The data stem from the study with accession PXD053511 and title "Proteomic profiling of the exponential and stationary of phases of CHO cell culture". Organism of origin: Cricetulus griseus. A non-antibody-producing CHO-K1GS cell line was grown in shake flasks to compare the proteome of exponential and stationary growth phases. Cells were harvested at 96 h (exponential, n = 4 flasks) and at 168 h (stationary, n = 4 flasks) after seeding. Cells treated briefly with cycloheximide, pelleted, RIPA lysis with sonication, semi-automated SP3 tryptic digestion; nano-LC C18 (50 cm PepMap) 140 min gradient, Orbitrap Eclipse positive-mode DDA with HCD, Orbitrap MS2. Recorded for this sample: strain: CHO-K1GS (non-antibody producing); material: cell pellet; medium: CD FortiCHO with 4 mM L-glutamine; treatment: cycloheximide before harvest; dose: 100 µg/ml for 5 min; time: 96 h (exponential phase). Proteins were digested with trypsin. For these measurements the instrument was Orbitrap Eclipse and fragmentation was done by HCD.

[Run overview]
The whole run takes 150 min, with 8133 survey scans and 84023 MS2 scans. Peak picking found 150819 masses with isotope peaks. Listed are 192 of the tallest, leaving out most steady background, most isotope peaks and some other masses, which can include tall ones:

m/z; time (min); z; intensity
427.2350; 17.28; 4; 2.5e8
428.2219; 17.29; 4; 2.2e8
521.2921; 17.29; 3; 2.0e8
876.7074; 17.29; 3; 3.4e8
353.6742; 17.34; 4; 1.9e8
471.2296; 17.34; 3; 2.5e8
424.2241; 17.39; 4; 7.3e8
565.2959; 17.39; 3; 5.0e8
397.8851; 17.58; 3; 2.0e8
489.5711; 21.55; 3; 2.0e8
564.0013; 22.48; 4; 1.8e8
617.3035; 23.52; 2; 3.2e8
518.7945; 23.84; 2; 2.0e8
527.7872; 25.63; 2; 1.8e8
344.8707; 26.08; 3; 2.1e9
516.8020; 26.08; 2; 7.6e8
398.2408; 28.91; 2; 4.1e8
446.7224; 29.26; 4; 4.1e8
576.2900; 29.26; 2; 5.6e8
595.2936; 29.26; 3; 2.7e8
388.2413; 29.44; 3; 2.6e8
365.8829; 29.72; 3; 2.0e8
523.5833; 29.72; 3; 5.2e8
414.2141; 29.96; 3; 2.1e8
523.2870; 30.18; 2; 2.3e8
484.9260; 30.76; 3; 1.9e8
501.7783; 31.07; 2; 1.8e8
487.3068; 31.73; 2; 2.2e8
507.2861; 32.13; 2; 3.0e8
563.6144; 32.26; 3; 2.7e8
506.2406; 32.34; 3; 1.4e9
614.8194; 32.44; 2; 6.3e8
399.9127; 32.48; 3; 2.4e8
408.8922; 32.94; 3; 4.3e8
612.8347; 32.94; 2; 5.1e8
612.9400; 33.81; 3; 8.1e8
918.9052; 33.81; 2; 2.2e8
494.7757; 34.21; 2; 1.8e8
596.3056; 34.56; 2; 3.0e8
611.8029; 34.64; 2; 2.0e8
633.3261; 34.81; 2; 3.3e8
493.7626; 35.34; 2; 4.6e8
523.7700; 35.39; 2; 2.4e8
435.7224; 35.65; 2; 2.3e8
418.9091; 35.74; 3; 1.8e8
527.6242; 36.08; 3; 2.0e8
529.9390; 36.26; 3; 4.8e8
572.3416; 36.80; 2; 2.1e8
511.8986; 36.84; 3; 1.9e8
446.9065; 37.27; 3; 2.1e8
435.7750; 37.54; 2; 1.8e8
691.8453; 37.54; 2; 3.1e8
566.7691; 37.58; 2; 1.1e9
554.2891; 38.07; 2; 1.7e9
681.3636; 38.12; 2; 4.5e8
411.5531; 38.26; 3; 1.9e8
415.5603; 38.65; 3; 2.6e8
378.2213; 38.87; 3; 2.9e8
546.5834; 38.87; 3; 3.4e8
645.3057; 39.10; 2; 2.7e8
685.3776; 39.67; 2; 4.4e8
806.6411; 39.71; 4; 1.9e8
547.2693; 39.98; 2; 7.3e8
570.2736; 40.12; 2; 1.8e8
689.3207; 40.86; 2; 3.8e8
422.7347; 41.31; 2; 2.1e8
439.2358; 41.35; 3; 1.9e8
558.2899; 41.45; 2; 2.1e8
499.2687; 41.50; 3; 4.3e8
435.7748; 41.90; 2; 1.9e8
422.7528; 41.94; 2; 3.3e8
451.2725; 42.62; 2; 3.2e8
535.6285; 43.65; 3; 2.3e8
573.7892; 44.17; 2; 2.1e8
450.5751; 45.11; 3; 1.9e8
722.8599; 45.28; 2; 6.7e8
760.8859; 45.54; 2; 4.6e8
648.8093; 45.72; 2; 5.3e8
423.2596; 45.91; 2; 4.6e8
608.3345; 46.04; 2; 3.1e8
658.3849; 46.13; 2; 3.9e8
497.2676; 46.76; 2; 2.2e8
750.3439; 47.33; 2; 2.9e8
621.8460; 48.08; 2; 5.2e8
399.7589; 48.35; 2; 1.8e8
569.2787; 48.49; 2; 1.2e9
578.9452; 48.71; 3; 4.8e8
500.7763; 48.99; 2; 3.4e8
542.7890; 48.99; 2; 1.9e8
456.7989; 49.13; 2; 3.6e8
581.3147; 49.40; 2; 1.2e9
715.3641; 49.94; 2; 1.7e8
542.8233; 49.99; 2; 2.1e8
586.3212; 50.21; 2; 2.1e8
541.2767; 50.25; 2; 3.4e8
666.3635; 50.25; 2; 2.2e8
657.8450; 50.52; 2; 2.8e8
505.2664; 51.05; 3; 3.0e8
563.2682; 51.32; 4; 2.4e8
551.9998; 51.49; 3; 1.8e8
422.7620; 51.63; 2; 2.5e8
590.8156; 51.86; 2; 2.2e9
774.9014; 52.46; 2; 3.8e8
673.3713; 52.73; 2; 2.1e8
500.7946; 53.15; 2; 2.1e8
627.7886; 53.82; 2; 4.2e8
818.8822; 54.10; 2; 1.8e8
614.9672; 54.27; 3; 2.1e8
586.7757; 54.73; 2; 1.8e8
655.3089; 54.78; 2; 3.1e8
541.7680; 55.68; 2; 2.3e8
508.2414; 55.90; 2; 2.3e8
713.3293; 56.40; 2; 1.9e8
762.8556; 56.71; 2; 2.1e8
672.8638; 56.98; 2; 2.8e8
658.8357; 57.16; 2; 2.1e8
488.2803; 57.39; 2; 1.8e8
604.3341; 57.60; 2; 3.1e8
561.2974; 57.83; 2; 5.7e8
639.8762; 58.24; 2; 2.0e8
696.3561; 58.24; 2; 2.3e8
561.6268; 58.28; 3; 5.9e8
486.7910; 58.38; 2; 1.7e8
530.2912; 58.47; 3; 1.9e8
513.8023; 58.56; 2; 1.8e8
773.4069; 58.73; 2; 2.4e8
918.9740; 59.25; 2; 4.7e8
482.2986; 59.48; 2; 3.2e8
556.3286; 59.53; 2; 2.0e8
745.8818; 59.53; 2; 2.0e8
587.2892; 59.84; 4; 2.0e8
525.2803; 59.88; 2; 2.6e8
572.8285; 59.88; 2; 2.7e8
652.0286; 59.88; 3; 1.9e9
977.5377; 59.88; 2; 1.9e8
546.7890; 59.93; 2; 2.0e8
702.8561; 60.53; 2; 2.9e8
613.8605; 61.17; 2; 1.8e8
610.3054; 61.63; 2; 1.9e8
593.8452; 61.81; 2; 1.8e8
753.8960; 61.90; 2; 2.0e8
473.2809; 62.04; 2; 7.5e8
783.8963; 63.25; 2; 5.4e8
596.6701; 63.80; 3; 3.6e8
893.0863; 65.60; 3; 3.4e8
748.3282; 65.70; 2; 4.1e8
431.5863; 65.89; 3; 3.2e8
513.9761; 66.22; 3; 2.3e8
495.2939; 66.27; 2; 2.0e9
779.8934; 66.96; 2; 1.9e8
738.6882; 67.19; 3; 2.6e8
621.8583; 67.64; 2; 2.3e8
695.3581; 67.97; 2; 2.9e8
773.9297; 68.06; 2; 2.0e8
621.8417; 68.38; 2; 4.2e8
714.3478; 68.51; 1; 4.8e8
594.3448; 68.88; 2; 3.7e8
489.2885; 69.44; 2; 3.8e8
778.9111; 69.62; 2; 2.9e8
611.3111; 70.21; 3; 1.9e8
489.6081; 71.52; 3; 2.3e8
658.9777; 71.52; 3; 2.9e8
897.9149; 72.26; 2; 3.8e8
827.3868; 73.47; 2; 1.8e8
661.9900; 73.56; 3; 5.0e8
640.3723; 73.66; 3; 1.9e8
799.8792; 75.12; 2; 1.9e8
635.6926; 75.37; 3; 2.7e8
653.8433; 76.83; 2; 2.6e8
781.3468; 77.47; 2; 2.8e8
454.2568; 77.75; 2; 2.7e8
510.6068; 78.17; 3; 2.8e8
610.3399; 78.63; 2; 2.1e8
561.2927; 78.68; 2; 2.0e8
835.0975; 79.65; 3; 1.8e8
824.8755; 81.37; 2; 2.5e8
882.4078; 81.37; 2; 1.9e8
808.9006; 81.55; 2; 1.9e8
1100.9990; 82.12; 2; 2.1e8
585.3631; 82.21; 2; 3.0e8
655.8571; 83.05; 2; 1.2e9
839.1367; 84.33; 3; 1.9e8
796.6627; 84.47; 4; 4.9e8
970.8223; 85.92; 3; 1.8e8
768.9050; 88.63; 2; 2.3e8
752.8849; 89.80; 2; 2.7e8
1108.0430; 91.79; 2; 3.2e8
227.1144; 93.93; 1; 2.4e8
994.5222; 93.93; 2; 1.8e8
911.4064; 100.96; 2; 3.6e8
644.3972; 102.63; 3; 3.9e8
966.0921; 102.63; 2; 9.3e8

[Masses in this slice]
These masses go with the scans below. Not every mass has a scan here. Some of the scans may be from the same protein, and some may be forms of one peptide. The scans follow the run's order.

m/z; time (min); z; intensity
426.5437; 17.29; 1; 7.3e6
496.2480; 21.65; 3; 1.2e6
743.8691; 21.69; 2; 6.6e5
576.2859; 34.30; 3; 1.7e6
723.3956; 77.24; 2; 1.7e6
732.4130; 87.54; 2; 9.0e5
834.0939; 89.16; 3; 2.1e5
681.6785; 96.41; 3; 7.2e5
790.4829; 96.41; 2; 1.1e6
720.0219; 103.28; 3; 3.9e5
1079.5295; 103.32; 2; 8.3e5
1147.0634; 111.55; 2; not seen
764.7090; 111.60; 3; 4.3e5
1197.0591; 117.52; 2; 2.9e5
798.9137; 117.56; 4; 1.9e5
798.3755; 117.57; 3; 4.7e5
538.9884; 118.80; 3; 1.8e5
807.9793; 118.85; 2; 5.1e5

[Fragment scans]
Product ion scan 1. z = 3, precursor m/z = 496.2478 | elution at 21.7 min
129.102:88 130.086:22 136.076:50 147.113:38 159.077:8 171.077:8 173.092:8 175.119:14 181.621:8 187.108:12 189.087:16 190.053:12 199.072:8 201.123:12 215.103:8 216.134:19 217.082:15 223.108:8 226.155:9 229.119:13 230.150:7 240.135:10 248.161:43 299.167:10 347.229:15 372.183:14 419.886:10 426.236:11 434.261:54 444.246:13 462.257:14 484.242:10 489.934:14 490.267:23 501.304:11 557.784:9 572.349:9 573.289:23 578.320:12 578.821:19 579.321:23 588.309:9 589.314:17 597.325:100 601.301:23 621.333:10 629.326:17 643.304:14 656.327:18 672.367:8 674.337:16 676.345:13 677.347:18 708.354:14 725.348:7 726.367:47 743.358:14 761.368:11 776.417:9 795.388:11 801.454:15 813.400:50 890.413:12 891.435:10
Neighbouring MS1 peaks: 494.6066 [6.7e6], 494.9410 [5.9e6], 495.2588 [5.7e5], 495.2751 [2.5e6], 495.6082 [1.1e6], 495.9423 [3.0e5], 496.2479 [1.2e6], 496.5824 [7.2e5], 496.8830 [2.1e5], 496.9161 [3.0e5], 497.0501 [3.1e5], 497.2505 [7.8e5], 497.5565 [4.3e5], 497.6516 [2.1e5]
Candidate: SKVEETSEYSVTK - 0.99
Fragment annotation: y1-H2O = 129.102; y1-NH3 = 130.086; immonium Y = 136.076; y1 = 147.113; internal TS-H2O = 171.077; internal SV = 187.108; internal TS = 189.087; internal SE-H2O = 199.072; internal VT = 201.123; b2 = 216.134; internal SE = 217.082; internal VE = 229.119; y2-H2O = 230.150; y2 = 248.161; y5++ = 299.167; y3 = 347.229; b7-H2O++ = 372.183; b4-H2O = 426.236; y4 = 434.261; b4 = 444.246; b5 = 573.289; y5 = 597.325; b6-H2O = 656.327; b6 = 674.337; y6-H2O = 708.354; y6 = 726.367; b7-H2O = 743.358; b7 = 761.368; y7-H2O = 795.388; y7 = 813.400; b8 = 890.413

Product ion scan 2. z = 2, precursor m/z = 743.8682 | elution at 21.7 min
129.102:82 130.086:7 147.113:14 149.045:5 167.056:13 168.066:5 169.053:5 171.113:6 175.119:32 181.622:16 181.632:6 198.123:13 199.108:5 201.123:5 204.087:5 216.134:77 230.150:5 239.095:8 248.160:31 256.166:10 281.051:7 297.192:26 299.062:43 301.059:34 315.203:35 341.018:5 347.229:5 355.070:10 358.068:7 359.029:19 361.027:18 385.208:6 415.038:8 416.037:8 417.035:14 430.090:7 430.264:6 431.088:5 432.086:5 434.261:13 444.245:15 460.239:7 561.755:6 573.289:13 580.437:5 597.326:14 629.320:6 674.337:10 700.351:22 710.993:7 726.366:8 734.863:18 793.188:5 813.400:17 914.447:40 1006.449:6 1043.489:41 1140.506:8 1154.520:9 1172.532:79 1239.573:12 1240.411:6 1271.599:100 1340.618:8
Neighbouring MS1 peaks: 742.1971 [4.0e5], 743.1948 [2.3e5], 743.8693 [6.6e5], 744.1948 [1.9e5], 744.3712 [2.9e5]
The same neutral mass as scan 1, at another charge and at about the same time. The peaks in common include that scan's b6, y1, y2, y3, y4, y5, y6 and y7.
Candidate: SKVEETSEYSVTK - 0.99
Fragment annotation: y1-H2O = 129.102; y1-NH3 = 130.086; y1 = 147.113; b2-H2O = 198.123; b2-NH3 = 199.108; internal VT = 201.123; b2 = 216.134; y2-H2O = 230.150; y2 = 248.160; b3-H2O = 297.192; b3 = 315.203; y3 = 347.229; y4 = 434.261; b4 = 444.245; b10-H2O++ = 561.755; b5 = 573.289; y5 = 597.326; b6 = 674.337; y12++ = 700.351; y6 = 726.366; parent-H2O++ = 734.863; y7 = 813.400; y8 = 914.447; y9 = 1043.489; b10 = 1140.506; y10-H2O = 1154.520; y10 = 1172.532; b11 = 1239.573; y11 = 1271.599; b12 = 1340.618

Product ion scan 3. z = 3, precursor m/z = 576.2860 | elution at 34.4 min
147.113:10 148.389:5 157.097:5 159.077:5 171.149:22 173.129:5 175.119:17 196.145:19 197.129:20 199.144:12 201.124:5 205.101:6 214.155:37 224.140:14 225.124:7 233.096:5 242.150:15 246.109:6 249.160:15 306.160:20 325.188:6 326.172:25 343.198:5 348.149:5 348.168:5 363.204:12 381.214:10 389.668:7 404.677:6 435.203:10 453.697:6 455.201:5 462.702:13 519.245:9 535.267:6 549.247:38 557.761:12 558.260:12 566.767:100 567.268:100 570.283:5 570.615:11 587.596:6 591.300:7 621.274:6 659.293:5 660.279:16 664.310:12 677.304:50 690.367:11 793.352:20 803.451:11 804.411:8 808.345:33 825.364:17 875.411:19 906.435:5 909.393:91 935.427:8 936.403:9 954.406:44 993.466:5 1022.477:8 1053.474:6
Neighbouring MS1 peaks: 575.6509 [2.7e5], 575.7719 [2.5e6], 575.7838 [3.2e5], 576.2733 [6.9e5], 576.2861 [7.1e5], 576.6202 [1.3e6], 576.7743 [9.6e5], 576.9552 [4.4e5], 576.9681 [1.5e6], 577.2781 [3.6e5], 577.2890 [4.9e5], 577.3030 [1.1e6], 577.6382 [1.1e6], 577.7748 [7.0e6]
Candidate: HFSHEGTQLVEESVK - 0.90
Fragment annotation: y1 = 147.113; b4-H2O++ = 246.109; b6++ = 348.149; b7-H2O++ = 389.668; b8-H2O++ = 453.697; b8++ = 462.702; b9++ = 519.245; parent-H2O+++ = 570.283; parent-NH3+++ = 570.615; y5 = 591.300; y6 = 690.367; y7 = 803.451

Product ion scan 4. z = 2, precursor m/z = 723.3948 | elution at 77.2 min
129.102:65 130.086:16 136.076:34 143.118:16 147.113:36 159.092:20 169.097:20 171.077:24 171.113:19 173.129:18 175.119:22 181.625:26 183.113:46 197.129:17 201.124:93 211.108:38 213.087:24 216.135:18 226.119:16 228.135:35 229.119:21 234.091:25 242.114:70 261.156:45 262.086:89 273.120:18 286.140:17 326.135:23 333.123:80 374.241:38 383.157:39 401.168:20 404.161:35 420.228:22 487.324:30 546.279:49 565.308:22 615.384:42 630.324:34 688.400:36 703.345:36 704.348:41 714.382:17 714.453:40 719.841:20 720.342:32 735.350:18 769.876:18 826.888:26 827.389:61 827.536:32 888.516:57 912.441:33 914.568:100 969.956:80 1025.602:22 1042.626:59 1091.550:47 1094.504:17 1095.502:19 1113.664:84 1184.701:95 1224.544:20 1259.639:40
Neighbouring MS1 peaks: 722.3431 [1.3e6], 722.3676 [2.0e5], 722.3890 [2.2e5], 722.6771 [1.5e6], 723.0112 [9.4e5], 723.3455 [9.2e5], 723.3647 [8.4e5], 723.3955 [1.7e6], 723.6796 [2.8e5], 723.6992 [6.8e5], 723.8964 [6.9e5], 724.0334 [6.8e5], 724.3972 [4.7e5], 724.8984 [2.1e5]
Candidate: TC[Carbamidomethyl]AAQSLVQLLNK - 0.99
Fragment annotation: y1-H2O = 129.102; y1-NH3 = 130.086; y1 = 147.113; a2 = 234.091; y2 = 261.156; b2 = 262.086; b3 = 333.123; y3 = 374.241; b4 = 404.161; y4 = 487.324; y5 = 615.384; parent-H2O++ = 714.382; y6 = 714.453; y7 = 827.536; y8 = 914.568; y9-NH3 = 1025.602; y9 = 1042.626; y10 = 1113.664; y11 = 1184.701

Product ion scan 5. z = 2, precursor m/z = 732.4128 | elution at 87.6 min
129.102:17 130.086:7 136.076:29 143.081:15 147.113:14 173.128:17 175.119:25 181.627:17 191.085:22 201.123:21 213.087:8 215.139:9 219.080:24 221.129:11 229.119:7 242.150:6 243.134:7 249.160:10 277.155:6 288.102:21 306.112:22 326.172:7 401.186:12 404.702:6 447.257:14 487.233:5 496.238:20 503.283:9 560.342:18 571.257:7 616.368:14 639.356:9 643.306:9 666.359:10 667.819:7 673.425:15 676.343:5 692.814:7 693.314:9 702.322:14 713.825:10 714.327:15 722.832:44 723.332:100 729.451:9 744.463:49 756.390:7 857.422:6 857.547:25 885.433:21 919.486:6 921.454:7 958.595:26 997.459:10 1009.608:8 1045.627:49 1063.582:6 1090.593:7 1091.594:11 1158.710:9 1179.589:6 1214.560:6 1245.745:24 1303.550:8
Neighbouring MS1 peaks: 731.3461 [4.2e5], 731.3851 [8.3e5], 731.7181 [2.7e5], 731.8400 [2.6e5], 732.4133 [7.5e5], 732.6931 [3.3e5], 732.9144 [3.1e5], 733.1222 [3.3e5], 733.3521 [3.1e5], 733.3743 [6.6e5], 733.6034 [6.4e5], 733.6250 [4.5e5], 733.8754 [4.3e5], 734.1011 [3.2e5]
Candidate: SMSLSTIAILNSVK - 0.99
Fragment annotation: y1-H2O = 129.102; y1-NH3 = 130.086; y1 = 147.113; a2 = 191.085; b2 = 219.080; b3-H2O = 288.102; b3 = 306.112; b4-H2O = 401.186; y4 = 447.257; y5 = 560.342; y6 = 673.425; y7 = 744.463; y8 = 857.547; y9 = 958.595; y10 = 1045.627; y11 = 1158.710; y12 = 1245.745

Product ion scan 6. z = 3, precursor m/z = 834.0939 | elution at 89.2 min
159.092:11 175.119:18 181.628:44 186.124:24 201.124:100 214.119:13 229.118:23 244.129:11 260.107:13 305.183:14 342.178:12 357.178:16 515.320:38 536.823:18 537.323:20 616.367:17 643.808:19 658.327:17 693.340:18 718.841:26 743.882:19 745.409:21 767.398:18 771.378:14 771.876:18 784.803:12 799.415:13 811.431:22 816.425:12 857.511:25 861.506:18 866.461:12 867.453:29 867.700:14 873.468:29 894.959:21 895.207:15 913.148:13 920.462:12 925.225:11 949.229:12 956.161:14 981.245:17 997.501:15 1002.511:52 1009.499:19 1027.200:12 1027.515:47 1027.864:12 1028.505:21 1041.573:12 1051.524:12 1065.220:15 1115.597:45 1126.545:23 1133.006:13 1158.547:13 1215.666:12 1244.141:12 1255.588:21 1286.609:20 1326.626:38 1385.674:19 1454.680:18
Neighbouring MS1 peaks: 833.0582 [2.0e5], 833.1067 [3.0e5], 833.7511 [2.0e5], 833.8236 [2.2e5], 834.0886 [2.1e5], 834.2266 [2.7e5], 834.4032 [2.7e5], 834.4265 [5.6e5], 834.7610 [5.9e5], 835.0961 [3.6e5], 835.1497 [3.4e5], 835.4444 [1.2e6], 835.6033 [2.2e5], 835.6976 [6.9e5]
Candidate: SSISHSVLSEMQVIEQETPLSAK - 0.98
Fragment annotation: y2-NH3 = 201.124; y3 = 305.183; b4-H2O = 357.178; y5 = 515.320; y6 = 616.367; b12++ = 643.808; b13++ = 693.340; y7 = 745.409; b8 = 811.431; y8 = 873.468; y9 = 1002.511; b10-H2O = 1009.499; b10 = 1027.515; y10 = 1115.597; b11 = 1158.547; b12 = 1286.609; b13 = 1385.674

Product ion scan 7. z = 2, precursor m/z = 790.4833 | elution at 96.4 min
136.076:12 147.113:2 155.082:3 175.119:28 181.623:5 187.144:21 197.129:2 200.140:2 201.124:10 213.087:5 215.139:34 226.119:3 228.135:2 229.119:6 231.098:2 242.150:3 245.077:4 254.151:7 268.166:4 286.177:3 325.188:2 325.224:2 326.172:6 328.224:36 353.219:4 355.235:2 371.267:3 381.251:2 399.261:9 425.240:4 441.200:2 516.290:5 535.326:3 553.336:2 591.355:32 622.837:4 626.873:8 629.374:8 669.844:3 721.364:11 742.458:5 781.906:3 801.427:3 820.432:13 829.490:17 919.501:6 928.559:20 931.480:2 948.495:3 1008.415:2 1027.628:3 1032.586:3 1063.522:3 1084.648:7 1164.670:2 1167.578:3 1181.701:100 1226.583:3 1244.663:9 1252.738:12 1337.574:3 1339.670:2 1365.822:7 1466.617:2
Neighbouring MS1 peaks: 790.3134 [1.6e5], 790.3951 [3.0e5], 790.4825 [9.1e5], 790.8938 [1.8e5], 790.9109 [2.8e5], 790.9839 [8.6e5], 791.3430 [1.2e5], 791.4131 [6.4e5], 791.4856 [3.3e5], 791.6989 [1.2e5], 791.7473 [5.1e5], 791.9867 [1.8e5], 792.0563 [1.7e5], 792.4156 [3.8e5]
Candidate: TILAPGVVSILNINR - 0.99
Fragment annotation: internal PG = 155.082; y1 = 175.119; a2 = 187.144; b2-H2O = 197.129; internal LN-CO = 200.140; internal SI = 201.124; b2 = 215.139; internal APG = 226.119; internal LN = 228.135; internal PGV = 254.151; internal VVS-H2O = 268.166; internal VVS = 286.177; internal APGV = 325.188; b3 = 328.224; internal PGVV = 353.219; a4 = 371.267; b4-H2O = 381.251; b4 = 399.261; y4 = 516.290; b6-H2O = 535.326; b6 = 553.336; y11++ = 591.355; y12++ = 626.873; y5 = 629.374; y6 = 742.458; y7 = 829.490; y8 = 928.559; y9 = 1027.628; y10 = 1084.648; y11-NH3 = 1164.670; y11 = 1181.701; y12 = 1252.738; y13 = 1365.822

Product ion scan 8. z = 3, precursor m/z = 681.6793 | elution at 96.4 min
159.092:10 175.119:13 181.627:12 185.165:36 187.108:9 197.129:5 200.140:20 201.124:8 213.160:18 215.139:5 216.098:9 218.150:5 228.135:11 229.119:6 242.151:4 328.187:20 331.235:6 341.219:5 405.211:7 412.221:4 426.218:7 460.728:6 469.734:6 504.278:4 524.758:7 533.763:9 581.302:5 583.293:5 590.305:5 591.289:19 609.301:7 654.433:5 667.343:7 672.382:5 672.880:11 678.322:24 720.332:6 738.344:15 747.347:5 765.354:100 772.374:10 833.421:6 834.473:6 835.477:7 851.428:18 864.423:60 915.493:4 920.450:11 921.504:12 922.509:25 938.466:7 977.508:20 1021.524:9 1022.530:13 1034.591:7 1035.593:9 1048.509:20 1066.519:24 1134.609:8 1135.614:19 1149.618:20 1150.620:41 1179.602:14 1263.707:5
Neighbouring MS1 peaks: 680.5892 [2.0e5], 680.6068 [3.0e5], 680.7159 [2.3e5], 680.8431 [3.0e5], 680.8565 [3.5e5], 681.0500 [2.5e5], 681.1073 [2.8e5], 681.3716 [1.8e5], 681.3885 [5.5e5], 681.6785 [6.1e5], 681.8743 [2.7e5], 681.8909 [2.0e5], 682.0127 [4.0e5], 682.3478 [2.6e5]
Candidate: ETHLQELSQLVSSWTER - 0.99
Fragment annotation: immonium W = 159.092; y1 = 175.119; internal VS = 187.108; internal LS = 201.124; internal SQ = 216.098; internal LQ = 242.151; internal QLV = 341.219; y3 = 405.211; b7++ = 426.218; b8-H2O++ = 460.728; b8++ = 469.734; b9-H2O++ = 524.758; b9++ = 533.763; b10-H2O++ = 581.302; b10++ = 590.305; y4 = 591.289; b5 = 609.301; y5 = 678.322; b6-H2O = 720.332; b6 = 738.344; y6-H2O = 747.347; y6 = 765.354; b7-H2O = 833.421; b7 = 851.428; y7 = 864.423; b8-H2O = 920.450; b8 = 938.466; y8 = 977.508; b9-H2O = 1048.509; b9 = 1066.519; b10 = 1179.602
Probable co-eluting peptide: VLDLSNFEILAK [z=2] - b2 = 213.160; y2 = 218.150; b3 = 328.187; y3 = 331.235; y7 = 834.473; y8 = 921.504; y9 = 1034.591; y10 = 1149.618

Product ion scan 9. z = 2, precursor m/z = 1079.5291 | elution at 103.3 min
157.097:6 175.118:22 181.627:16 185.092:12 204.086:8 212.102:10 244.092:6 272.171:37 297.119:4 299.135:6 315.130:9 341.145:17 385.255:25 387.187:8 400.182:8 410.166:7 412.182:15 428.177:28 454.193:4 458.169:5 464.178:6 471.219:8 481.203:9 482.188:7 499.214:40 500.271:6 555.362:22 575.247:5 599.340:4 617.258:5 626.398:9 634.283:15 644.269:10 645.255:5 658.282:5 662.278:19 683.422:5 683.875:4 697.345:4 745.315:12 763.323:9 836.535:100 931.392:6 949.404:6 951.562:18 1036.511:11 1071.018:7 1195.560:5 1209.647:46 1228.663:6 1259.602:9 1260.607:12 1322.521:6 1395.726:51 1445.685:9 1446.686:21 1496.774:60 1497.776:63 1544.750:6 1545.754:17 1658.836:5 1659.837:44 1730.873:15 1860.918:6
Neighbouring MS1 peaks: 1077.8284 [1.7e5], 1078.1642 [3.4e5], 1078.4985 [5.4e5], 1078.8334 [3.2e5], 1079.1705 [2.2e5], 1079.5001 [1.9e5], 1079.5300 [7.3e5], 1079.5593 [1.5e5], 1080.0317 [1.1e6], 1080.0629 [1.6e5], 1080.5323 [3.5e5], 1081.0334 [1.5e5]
Candidate: SPNEAYTWEEDPLAGIIPR - 0.99
Fragment annotation: a2 = 157.097; y1 = 175.118; b2 = 185.092; internal PN = 212.102; internal NE = 244.092; y2 = 272.171; internal NEA-H2O = 297.119; b3 = 299.135; internal NEA = 315.130; internal PNE = 341.145; y3 = 385.255; a4 = 400.182; b4-H2O = 410.166; internal PNEA = 412.182; b4 = 428.177; a5 = 471.219; b5-H2O = 481.203; b5-NH3 = 482.188; b5 = 499.214; y5 = 555.362; internal PNEAY = 575.247; y6 = 626.398; a6 = 634.283; b6-H2O = 644.269; b6-NH3 = 645.255; b6 = 662.278; b7-H2O = 745.315; b7 = 763.323; y8 = 836.535; b8-H2O = 931.392; b8 = 949.404; y9 = 951.562; parent-NH3++ = 1071.018; y11 = 1209.647; b11 = 1322.521; y12 = 1395.726; y13 = 1496.774; y13 M+1 = 1497.776; y14 = 1659.837; y15 = 1730.873

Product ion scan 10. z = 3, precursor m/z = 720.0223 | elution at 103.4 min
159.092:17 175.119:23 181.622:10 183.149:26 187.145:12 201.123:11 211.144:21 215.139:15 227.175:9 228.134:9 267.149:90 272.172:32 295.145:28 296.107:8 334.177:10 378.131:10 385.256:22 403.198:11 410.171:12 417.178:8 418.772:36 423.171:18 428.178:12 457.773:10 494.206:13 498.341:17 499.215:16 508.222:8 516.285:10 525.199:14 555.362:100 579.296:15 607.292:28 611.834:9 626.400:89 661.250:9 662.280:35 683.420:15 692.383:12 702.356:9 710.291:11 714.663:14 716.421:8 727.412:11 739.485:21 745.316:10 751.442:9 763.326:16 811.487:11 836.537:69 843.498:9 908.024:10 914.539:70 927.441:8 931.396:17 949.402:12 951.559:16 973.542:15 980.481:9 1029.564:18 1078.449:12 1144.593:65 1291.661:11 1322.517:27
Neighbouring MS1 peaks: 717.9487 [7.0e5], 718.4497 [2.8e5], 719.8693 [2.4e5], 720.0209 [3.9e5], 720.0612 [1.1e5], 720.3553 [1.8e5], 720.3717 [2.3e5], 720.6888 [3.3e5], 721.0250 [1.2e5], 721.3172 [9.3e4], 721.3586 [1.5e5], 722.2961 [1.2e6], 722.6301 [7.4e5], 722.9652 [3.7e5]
The same neutral mass as scan 9, in a different charge state and at about the same time. Recurring here: that scan's b11, y1, y2, y3, y5, y6, y8 and y9.
Candidate: SPNEAYTWEEDPLAGIIPR - 0.99
Fragment annotation: immonium W = 159.092; y1 = 175.119; internal PL-CO = 183.149; internal PL = 211.144; internal II = 227.175; y2 = 272.172; y3 = 385.256; b4-H2O = 410.171; internal TWE = 417.178; y8++ = 418.772; b4 = 428.178; y4 = 498.341; b5 = 499.215; y5 = 555.362; y6 = 626.400; b6 = 662.280; y7 = 739.485; b7-H2O = 745.316; b7 = 763.326; y8 = 836.537; b8-H2O = 931.396; b8 = 949.402; y9 = 951.559; b9 = 1078.449; b11 = 1322.517

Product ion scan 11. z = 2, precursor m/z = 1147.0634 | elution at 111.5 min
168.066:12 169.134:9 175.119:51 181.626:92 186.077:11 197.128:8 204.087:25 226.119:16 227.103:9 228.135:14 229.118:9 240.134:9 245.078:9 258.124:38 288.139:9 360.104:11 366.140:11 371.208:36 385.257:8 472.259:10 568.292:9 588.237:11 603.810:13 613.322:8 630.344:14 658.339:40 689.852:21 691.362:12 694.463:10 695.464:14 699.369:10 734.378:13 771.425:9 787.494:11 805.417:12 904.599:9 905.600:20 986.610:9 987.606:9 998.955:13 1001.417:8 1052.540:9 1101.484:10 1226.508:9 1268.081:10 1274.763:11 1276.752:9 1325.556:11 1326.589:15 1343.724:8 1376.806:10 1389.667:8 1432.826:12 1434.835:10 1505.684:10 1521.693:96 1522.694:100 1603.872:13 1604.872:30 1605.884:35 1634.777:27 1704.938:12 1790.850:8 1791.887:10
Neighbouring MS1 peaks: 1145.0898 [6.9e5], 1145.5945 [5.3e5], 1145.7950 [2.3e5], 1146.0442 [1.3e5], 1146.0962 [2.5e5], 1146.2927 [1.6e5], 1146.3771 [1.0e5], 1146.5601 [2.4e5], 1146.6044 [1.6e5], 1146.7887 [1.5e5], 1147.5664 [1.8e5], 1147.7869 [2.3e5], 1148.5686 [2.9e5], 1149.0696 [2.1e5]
Candidate: AWLMGVIPVVMDC[Carbamidomethyl]ESTVQEK with an M+1 precursor - 0.90
Fragment annotation: b2 = 258.124; internal MGV = 288.139; b3 = 371.208; a6 = 630.344; b6 = 658.339; y6 = 691.362; b7 = 771.425; y10 = 1226.508; y13 = 1521.693; y13 M+1 = 1522.694; y14 = 1634.777

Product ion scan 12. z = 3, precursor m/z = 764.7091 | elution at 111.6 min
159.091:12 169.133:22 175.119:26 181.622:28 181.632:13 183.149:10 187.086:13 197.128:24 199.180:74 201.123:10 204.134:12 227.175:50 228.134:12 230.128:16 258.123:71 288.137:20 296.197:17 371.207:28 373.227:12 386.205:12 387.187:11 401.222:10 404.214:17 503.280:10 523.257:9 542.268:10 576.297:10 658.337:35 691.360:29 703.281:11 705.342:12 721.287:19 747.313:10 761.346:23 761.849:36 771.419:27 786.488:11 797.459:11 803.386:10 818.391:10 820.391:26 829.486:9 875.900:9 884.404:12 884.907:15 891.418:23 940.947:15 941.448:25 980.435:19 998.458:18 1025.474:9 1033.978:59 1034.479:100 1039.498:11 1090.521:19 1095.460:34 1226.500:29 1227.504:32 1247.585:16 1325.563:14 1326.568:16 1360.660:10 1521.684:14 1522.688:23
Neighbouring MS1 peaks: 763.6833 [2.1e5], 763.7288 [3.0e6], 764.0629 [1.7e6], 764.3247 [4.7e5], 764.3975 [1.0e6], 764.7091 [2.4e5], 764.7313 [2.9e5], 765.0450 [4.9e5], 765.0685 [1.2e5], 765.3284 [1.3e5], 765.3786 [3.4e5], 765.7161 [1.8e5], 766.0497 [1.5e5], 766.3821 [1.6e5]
Candidate: AWLMGVIPVVMDC[Carbamidomethyl]ESTVQEK - 0.99
Fragment annotation: immonium W = 159.091; a2 = 230.128; b2 = 258.123; internal MGV = 288.137; internal PVV = 296.197; b3 = 371.207; y3-H2O = 386.205; y3-NH3 = 387.187; internal LMGV = 401.222; y3 = 404.214; y4 = 503.280; b6 = 658.337; y6 = 691.360; y13++ = 761.346; y13++ M+1 = 761.849; b7 = 771.419; y8 = 980.435; y9 = 1095.460; y10 = 1226.500; y10 M+1 = 1227.504; y11 = 1325.563; y11 M+1 = 1326.568; y13 = 1521.684; y13 M+1 = 1522.688
Probable co-eluting peptide: ILADLEDYLNELWEDKEGK [z=3] - y2 = 204.134; b2 = 227.175; y5 = 576.297; y6 = 705.342; y7 = 891.418; y10 = 1247.585

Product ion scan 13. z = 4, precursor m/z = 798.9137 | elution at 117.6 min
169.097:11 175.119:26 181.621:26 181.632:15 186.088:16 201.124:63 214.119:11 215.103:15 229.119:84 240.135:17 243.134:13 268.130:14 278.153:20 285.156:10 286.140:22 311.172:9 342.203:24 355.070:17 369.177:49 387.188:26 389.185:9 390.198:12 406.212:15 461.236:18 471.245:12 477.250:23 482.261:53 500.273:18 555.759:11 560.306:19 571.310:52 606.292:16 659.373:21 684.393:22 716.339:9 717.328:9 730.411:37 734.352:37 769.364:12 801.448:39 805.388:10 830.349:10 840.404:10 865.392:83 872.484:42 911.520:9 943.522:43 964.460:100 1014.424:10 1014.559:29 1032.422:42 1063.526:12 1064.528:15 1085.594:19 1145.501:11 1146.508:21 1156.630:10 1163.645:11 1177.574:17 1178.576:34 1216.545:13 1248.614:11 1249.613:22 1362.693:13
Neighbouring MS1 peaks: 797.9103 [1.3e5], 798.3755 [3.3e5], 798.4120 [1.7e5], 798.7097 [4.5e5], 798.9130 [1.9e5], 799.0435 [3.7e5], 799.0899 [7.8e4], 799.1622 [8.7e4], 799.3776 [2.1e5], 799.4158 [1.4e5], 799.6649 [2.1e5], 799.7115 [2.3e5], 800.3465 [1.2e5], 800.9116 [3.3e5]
Candidate: DLLEEDDMALANVVMQEAQMKIISQVQK with an M+3 precursor - 0.30; alternatively none of these - 0.70
Fragment annotation: a2 = 201.124; b2 = 229.119; internal ANV = 285.156; b3 = 342.203; b4 = 471.245; b7 = 830.349; b9 = 1032.422; b10 = 1145.501; b10 M+1 = 1146.508; b11 = 1216.545

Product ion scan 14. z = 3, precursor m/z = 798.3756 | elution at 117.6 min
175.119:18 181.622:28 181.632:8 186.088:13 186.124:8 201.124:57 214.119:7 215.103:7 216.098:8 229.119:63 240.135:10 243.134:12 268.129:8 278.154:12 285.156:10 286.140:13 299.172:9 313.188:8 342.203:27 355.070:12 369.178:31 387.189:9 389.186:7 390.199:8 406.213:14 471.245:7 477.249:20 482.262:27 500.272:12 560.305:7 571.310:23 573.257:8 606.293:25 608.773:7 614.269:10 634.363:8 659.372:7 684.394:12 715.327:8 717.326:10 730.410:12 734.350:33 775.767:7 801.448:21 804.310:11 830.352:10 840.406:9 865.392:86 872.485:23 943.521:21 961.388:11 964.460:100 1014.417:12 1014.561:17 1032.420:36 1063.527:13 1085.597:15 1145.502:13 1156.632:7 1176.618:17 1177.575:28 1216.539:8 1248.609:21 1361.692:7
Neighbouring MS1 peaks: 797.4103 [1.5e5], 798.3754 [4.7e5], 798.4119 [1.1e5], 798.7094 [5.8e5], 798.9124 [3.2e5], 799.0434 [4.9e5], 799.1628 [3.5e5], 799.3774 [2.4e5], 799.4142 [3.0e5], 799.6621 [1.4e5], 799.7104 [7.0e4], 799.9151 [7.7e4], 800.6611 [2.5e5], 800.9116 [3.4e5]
Candidate: DLLEEDDMALANVVMQEAQMK - 0.99
Fragment annotation: internal AN = 186.088; internal NV-CO = 186.124; a2 = 201.124; internal NV = 214.119; b2 = 229.119; internal LE = 243.134; y2 = 278.154; internal ANV = 285.156; internal LAN = 299.172; internal NVV = 313.188; b3 = 342.203; y3-NH3 = 389.186; y3 = 406.213; b4 = 471.245; y4 = 477.249; y5 = 606.293; y6-NH3 = 717.326; y6 = 734.350; y7 = 865.392; b8 = 961.388; y8 = 964.460; b9-H2O = 1014.417; b9 = 1032.420; y9 = 1063.527; b10 = 1145.502; y10 = 1177.575; b11 = 1216.539; y11 = 1248.609; y12 = 1361.692

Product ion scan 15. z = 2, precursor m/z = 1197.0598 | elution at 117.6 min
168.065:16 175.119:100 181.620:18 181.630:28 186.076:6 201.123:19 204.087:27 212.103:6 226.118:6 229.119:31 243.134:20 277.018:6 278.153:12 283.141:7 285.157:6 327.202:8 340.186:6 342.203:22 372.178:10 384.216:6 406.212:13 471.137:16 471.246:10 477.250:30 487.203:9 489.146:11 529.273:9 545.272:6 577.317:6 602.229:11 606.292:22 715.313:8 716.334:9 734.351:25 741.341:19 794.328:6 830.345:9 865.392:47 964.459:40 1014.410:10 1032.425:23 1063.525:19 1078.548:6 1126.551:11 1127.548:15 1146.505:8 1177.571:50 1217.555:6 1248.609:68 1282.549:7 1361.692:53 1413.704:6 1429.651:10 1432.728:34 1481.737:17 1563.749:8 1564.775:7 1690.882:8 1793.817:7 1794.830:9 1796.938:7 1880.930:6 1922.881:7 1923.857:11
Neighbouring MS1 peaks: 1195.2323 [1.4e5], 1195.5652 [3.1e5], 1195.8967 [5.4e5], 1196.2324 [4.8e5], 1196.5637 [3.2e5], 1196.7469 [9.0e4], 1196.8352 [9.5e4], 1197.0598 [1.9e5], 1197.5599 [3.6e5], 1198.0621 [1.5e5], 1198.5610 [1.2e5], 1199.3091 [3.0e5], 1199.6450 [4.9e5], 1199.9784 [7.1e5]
The same neutral mass as scan 14, at another charge and at about the same time. The peaks in common include that scan's y5, y6, y7, y8, y9, y10, y11 and y12.
Candidate: DLLEEDDMALANVVMQEAQMK - 0.99
Fragment annotation: a2 = 201.123; b2 = 229.119; internal LE = 243.134; y2 = 278.153; internal ANV = 285.157; b3 = 342.203; internal LEE = 372.178; y3 = 406.212; b4 = 471.246; y4 = 477.250; internal LEED = 487.203; internal EEDD = 489.146; y5 = 606.292; b6 = 715.313; y6-H2O = 716.334; y6 = 734.351; b7 = 830.345; y7 = 865.392; y8 = 964.459; b9-H2O = 1014.410; b9 = 1032.425; y9 = 1063.525; y10 = 1177.571; y11 = 1248.609; y12 = 1361.692; b13 = 1429.651; y13 = 1432.728; y16 = 1793.817; y16 M+1 = 1794.830; y17 = 1922.881

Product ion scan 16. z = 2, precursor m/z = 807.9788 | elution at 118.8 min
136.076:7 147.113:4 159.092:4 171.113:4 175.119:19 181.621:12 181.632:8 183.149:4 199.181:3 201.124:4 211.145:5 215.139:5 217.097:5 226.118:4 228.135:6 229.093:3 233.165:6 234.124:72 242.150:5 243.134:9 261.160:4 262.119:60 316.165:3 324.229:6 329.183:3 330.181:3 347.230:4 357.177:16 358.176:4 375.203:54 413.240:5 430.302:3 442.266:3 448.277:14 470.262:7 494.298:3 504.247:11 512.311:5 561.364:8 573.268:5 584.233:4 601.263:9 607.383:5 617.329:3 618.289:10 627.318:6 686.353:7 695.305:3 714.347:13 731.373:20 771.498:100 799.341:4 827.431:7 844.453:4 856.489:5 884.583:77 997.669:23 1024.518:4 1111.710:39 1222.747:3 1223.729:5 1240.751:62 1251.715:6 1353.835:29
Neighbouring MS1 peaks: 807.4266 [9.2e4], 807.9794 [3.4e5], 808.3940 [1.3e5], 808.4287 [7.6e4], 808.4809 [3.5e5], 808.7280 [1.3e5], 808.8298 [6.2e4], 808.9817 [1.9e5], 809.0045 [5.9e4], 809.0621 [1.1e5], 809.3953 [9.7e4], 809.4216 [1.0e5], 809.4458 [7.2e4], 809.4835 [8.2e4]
Candidate: NFIENIIPIITSLK - 0.99
Fragment annotation: y1 = 147.113; internal IP-CO = 183.149; internal SL = 201.124; internal IP = 211.145; internal IT = 215.139; internal NI = 228.135; internal FI-CO = 233.165; a2 = 234.124; internal IE = 243.134; internal FI = 261.160; b2 = 262.119; internal IIP = 324.229; y3 = 347.230; internal IEN = 357.177; b3-NH3 = 358.176; b3 = 375.203; y4 = 448.277; internal IENI = 470.262; b4 = 504.247; internal PIITS = 512.311; y5 = 561.364; b5-NH3 = 601.263; b5 = 618.289; b6-NH3 = 714.347; b6 = 731.373; y7 = 771.498; b7-NH3 = 827.431; b7 = 844.453; y8 = 884.583; y9 = 997.669; y10 = 1111.710; y11-H2O = 1222.747; y11-NH3 = 1223.729; y11 = 1240.751; y12 = 1353.835

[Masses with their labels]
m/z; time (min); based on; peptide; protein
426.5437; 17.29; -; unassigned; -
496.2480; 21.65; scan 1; SKVEETSEYSVTK; Kinesin-like protein KIF11 (A0A9J7HDL4)
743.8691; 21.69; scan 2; SKVEETSEYSVTK; Kinesin-like protein KIF11 (A0A9J7HDL4)
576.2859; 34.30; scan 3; HFSHEGTQLVEESVK; Kinesin-like protein KIF11 (A0A9J7HDL4)
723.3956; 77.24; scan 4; TC[Carbamidomethyl]AAQSLVQLLNK; Ncapd3
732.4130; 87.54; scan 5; SMSLSTIAILNSVK; Ncapd3
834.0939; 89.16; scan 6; SSISHSVLSEMQVIEQETPLSAK; Arfgap2
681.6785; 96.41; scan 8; ETHLQELSQLVSSWTER; Kinesin-like protein KIF11 (A0A9J7HDL4)
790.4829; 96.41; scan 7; TILAPGVVSILNINR; Kinesin-like protein KIF11 (A0A9J7HDL4)
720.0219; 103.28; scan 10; SPNEAYTWEEDPLAGIIPR; Kinesin-like protein KIF11 (A0A9J7HDL4)
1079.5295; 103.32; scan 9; SPNEAYTWEEDPLAGIIPR; Kinesin-like protein KIF11 (A0A9J7HDL4)
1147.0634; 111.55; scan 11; AWLMGVIPVVMDC[Carbamidomethyl]ESTVQEK with an M+1 precursor; Ncapd3
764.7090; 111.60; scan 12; AWLMGVIPVVMDC[Carbamidomethyl]ESTVQEK; Ncapd3
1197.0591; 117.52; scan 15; DLLEEDDMALANVVMQEAQMK; Ncapd3
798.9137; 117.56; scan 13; DLLEEDDMALANVVMQEAQMKIISQVQK with an M+3 precursor (only a guess); Ncapd3, if the peptide is right
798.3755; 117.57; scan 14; DLLEEDDMALANVVMQEAQMK; Ncapd3
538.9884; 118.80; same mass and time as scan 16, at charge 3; NFIENIIPIITSLK; Ncapd3
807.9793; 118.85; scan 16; NFIENIIPIITSLK; Ncapd3

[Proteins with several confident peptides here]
- Scans 1, 2, 3, 7, 8, 9 and 10: 5 peptides of Kinesin-like protein KIF11 (LOC113839111, A0A9J7HDL4). These scans cover residues 120-138, 638-652, 716-732, 785-799 and 1029-1041 of its 1051 residues.
- Scans 4, 5, 11, 12, 14, 15 and 16: 5 peptides of Condensin-2 complex subunit D3 (Ncapd3, A0A9J7FXK2). These scans cover residues 376-388, 617-636, 1164-1184, 1193-1206 and 1340-1353 of its 1491 residues. Scan 13 may belong here too.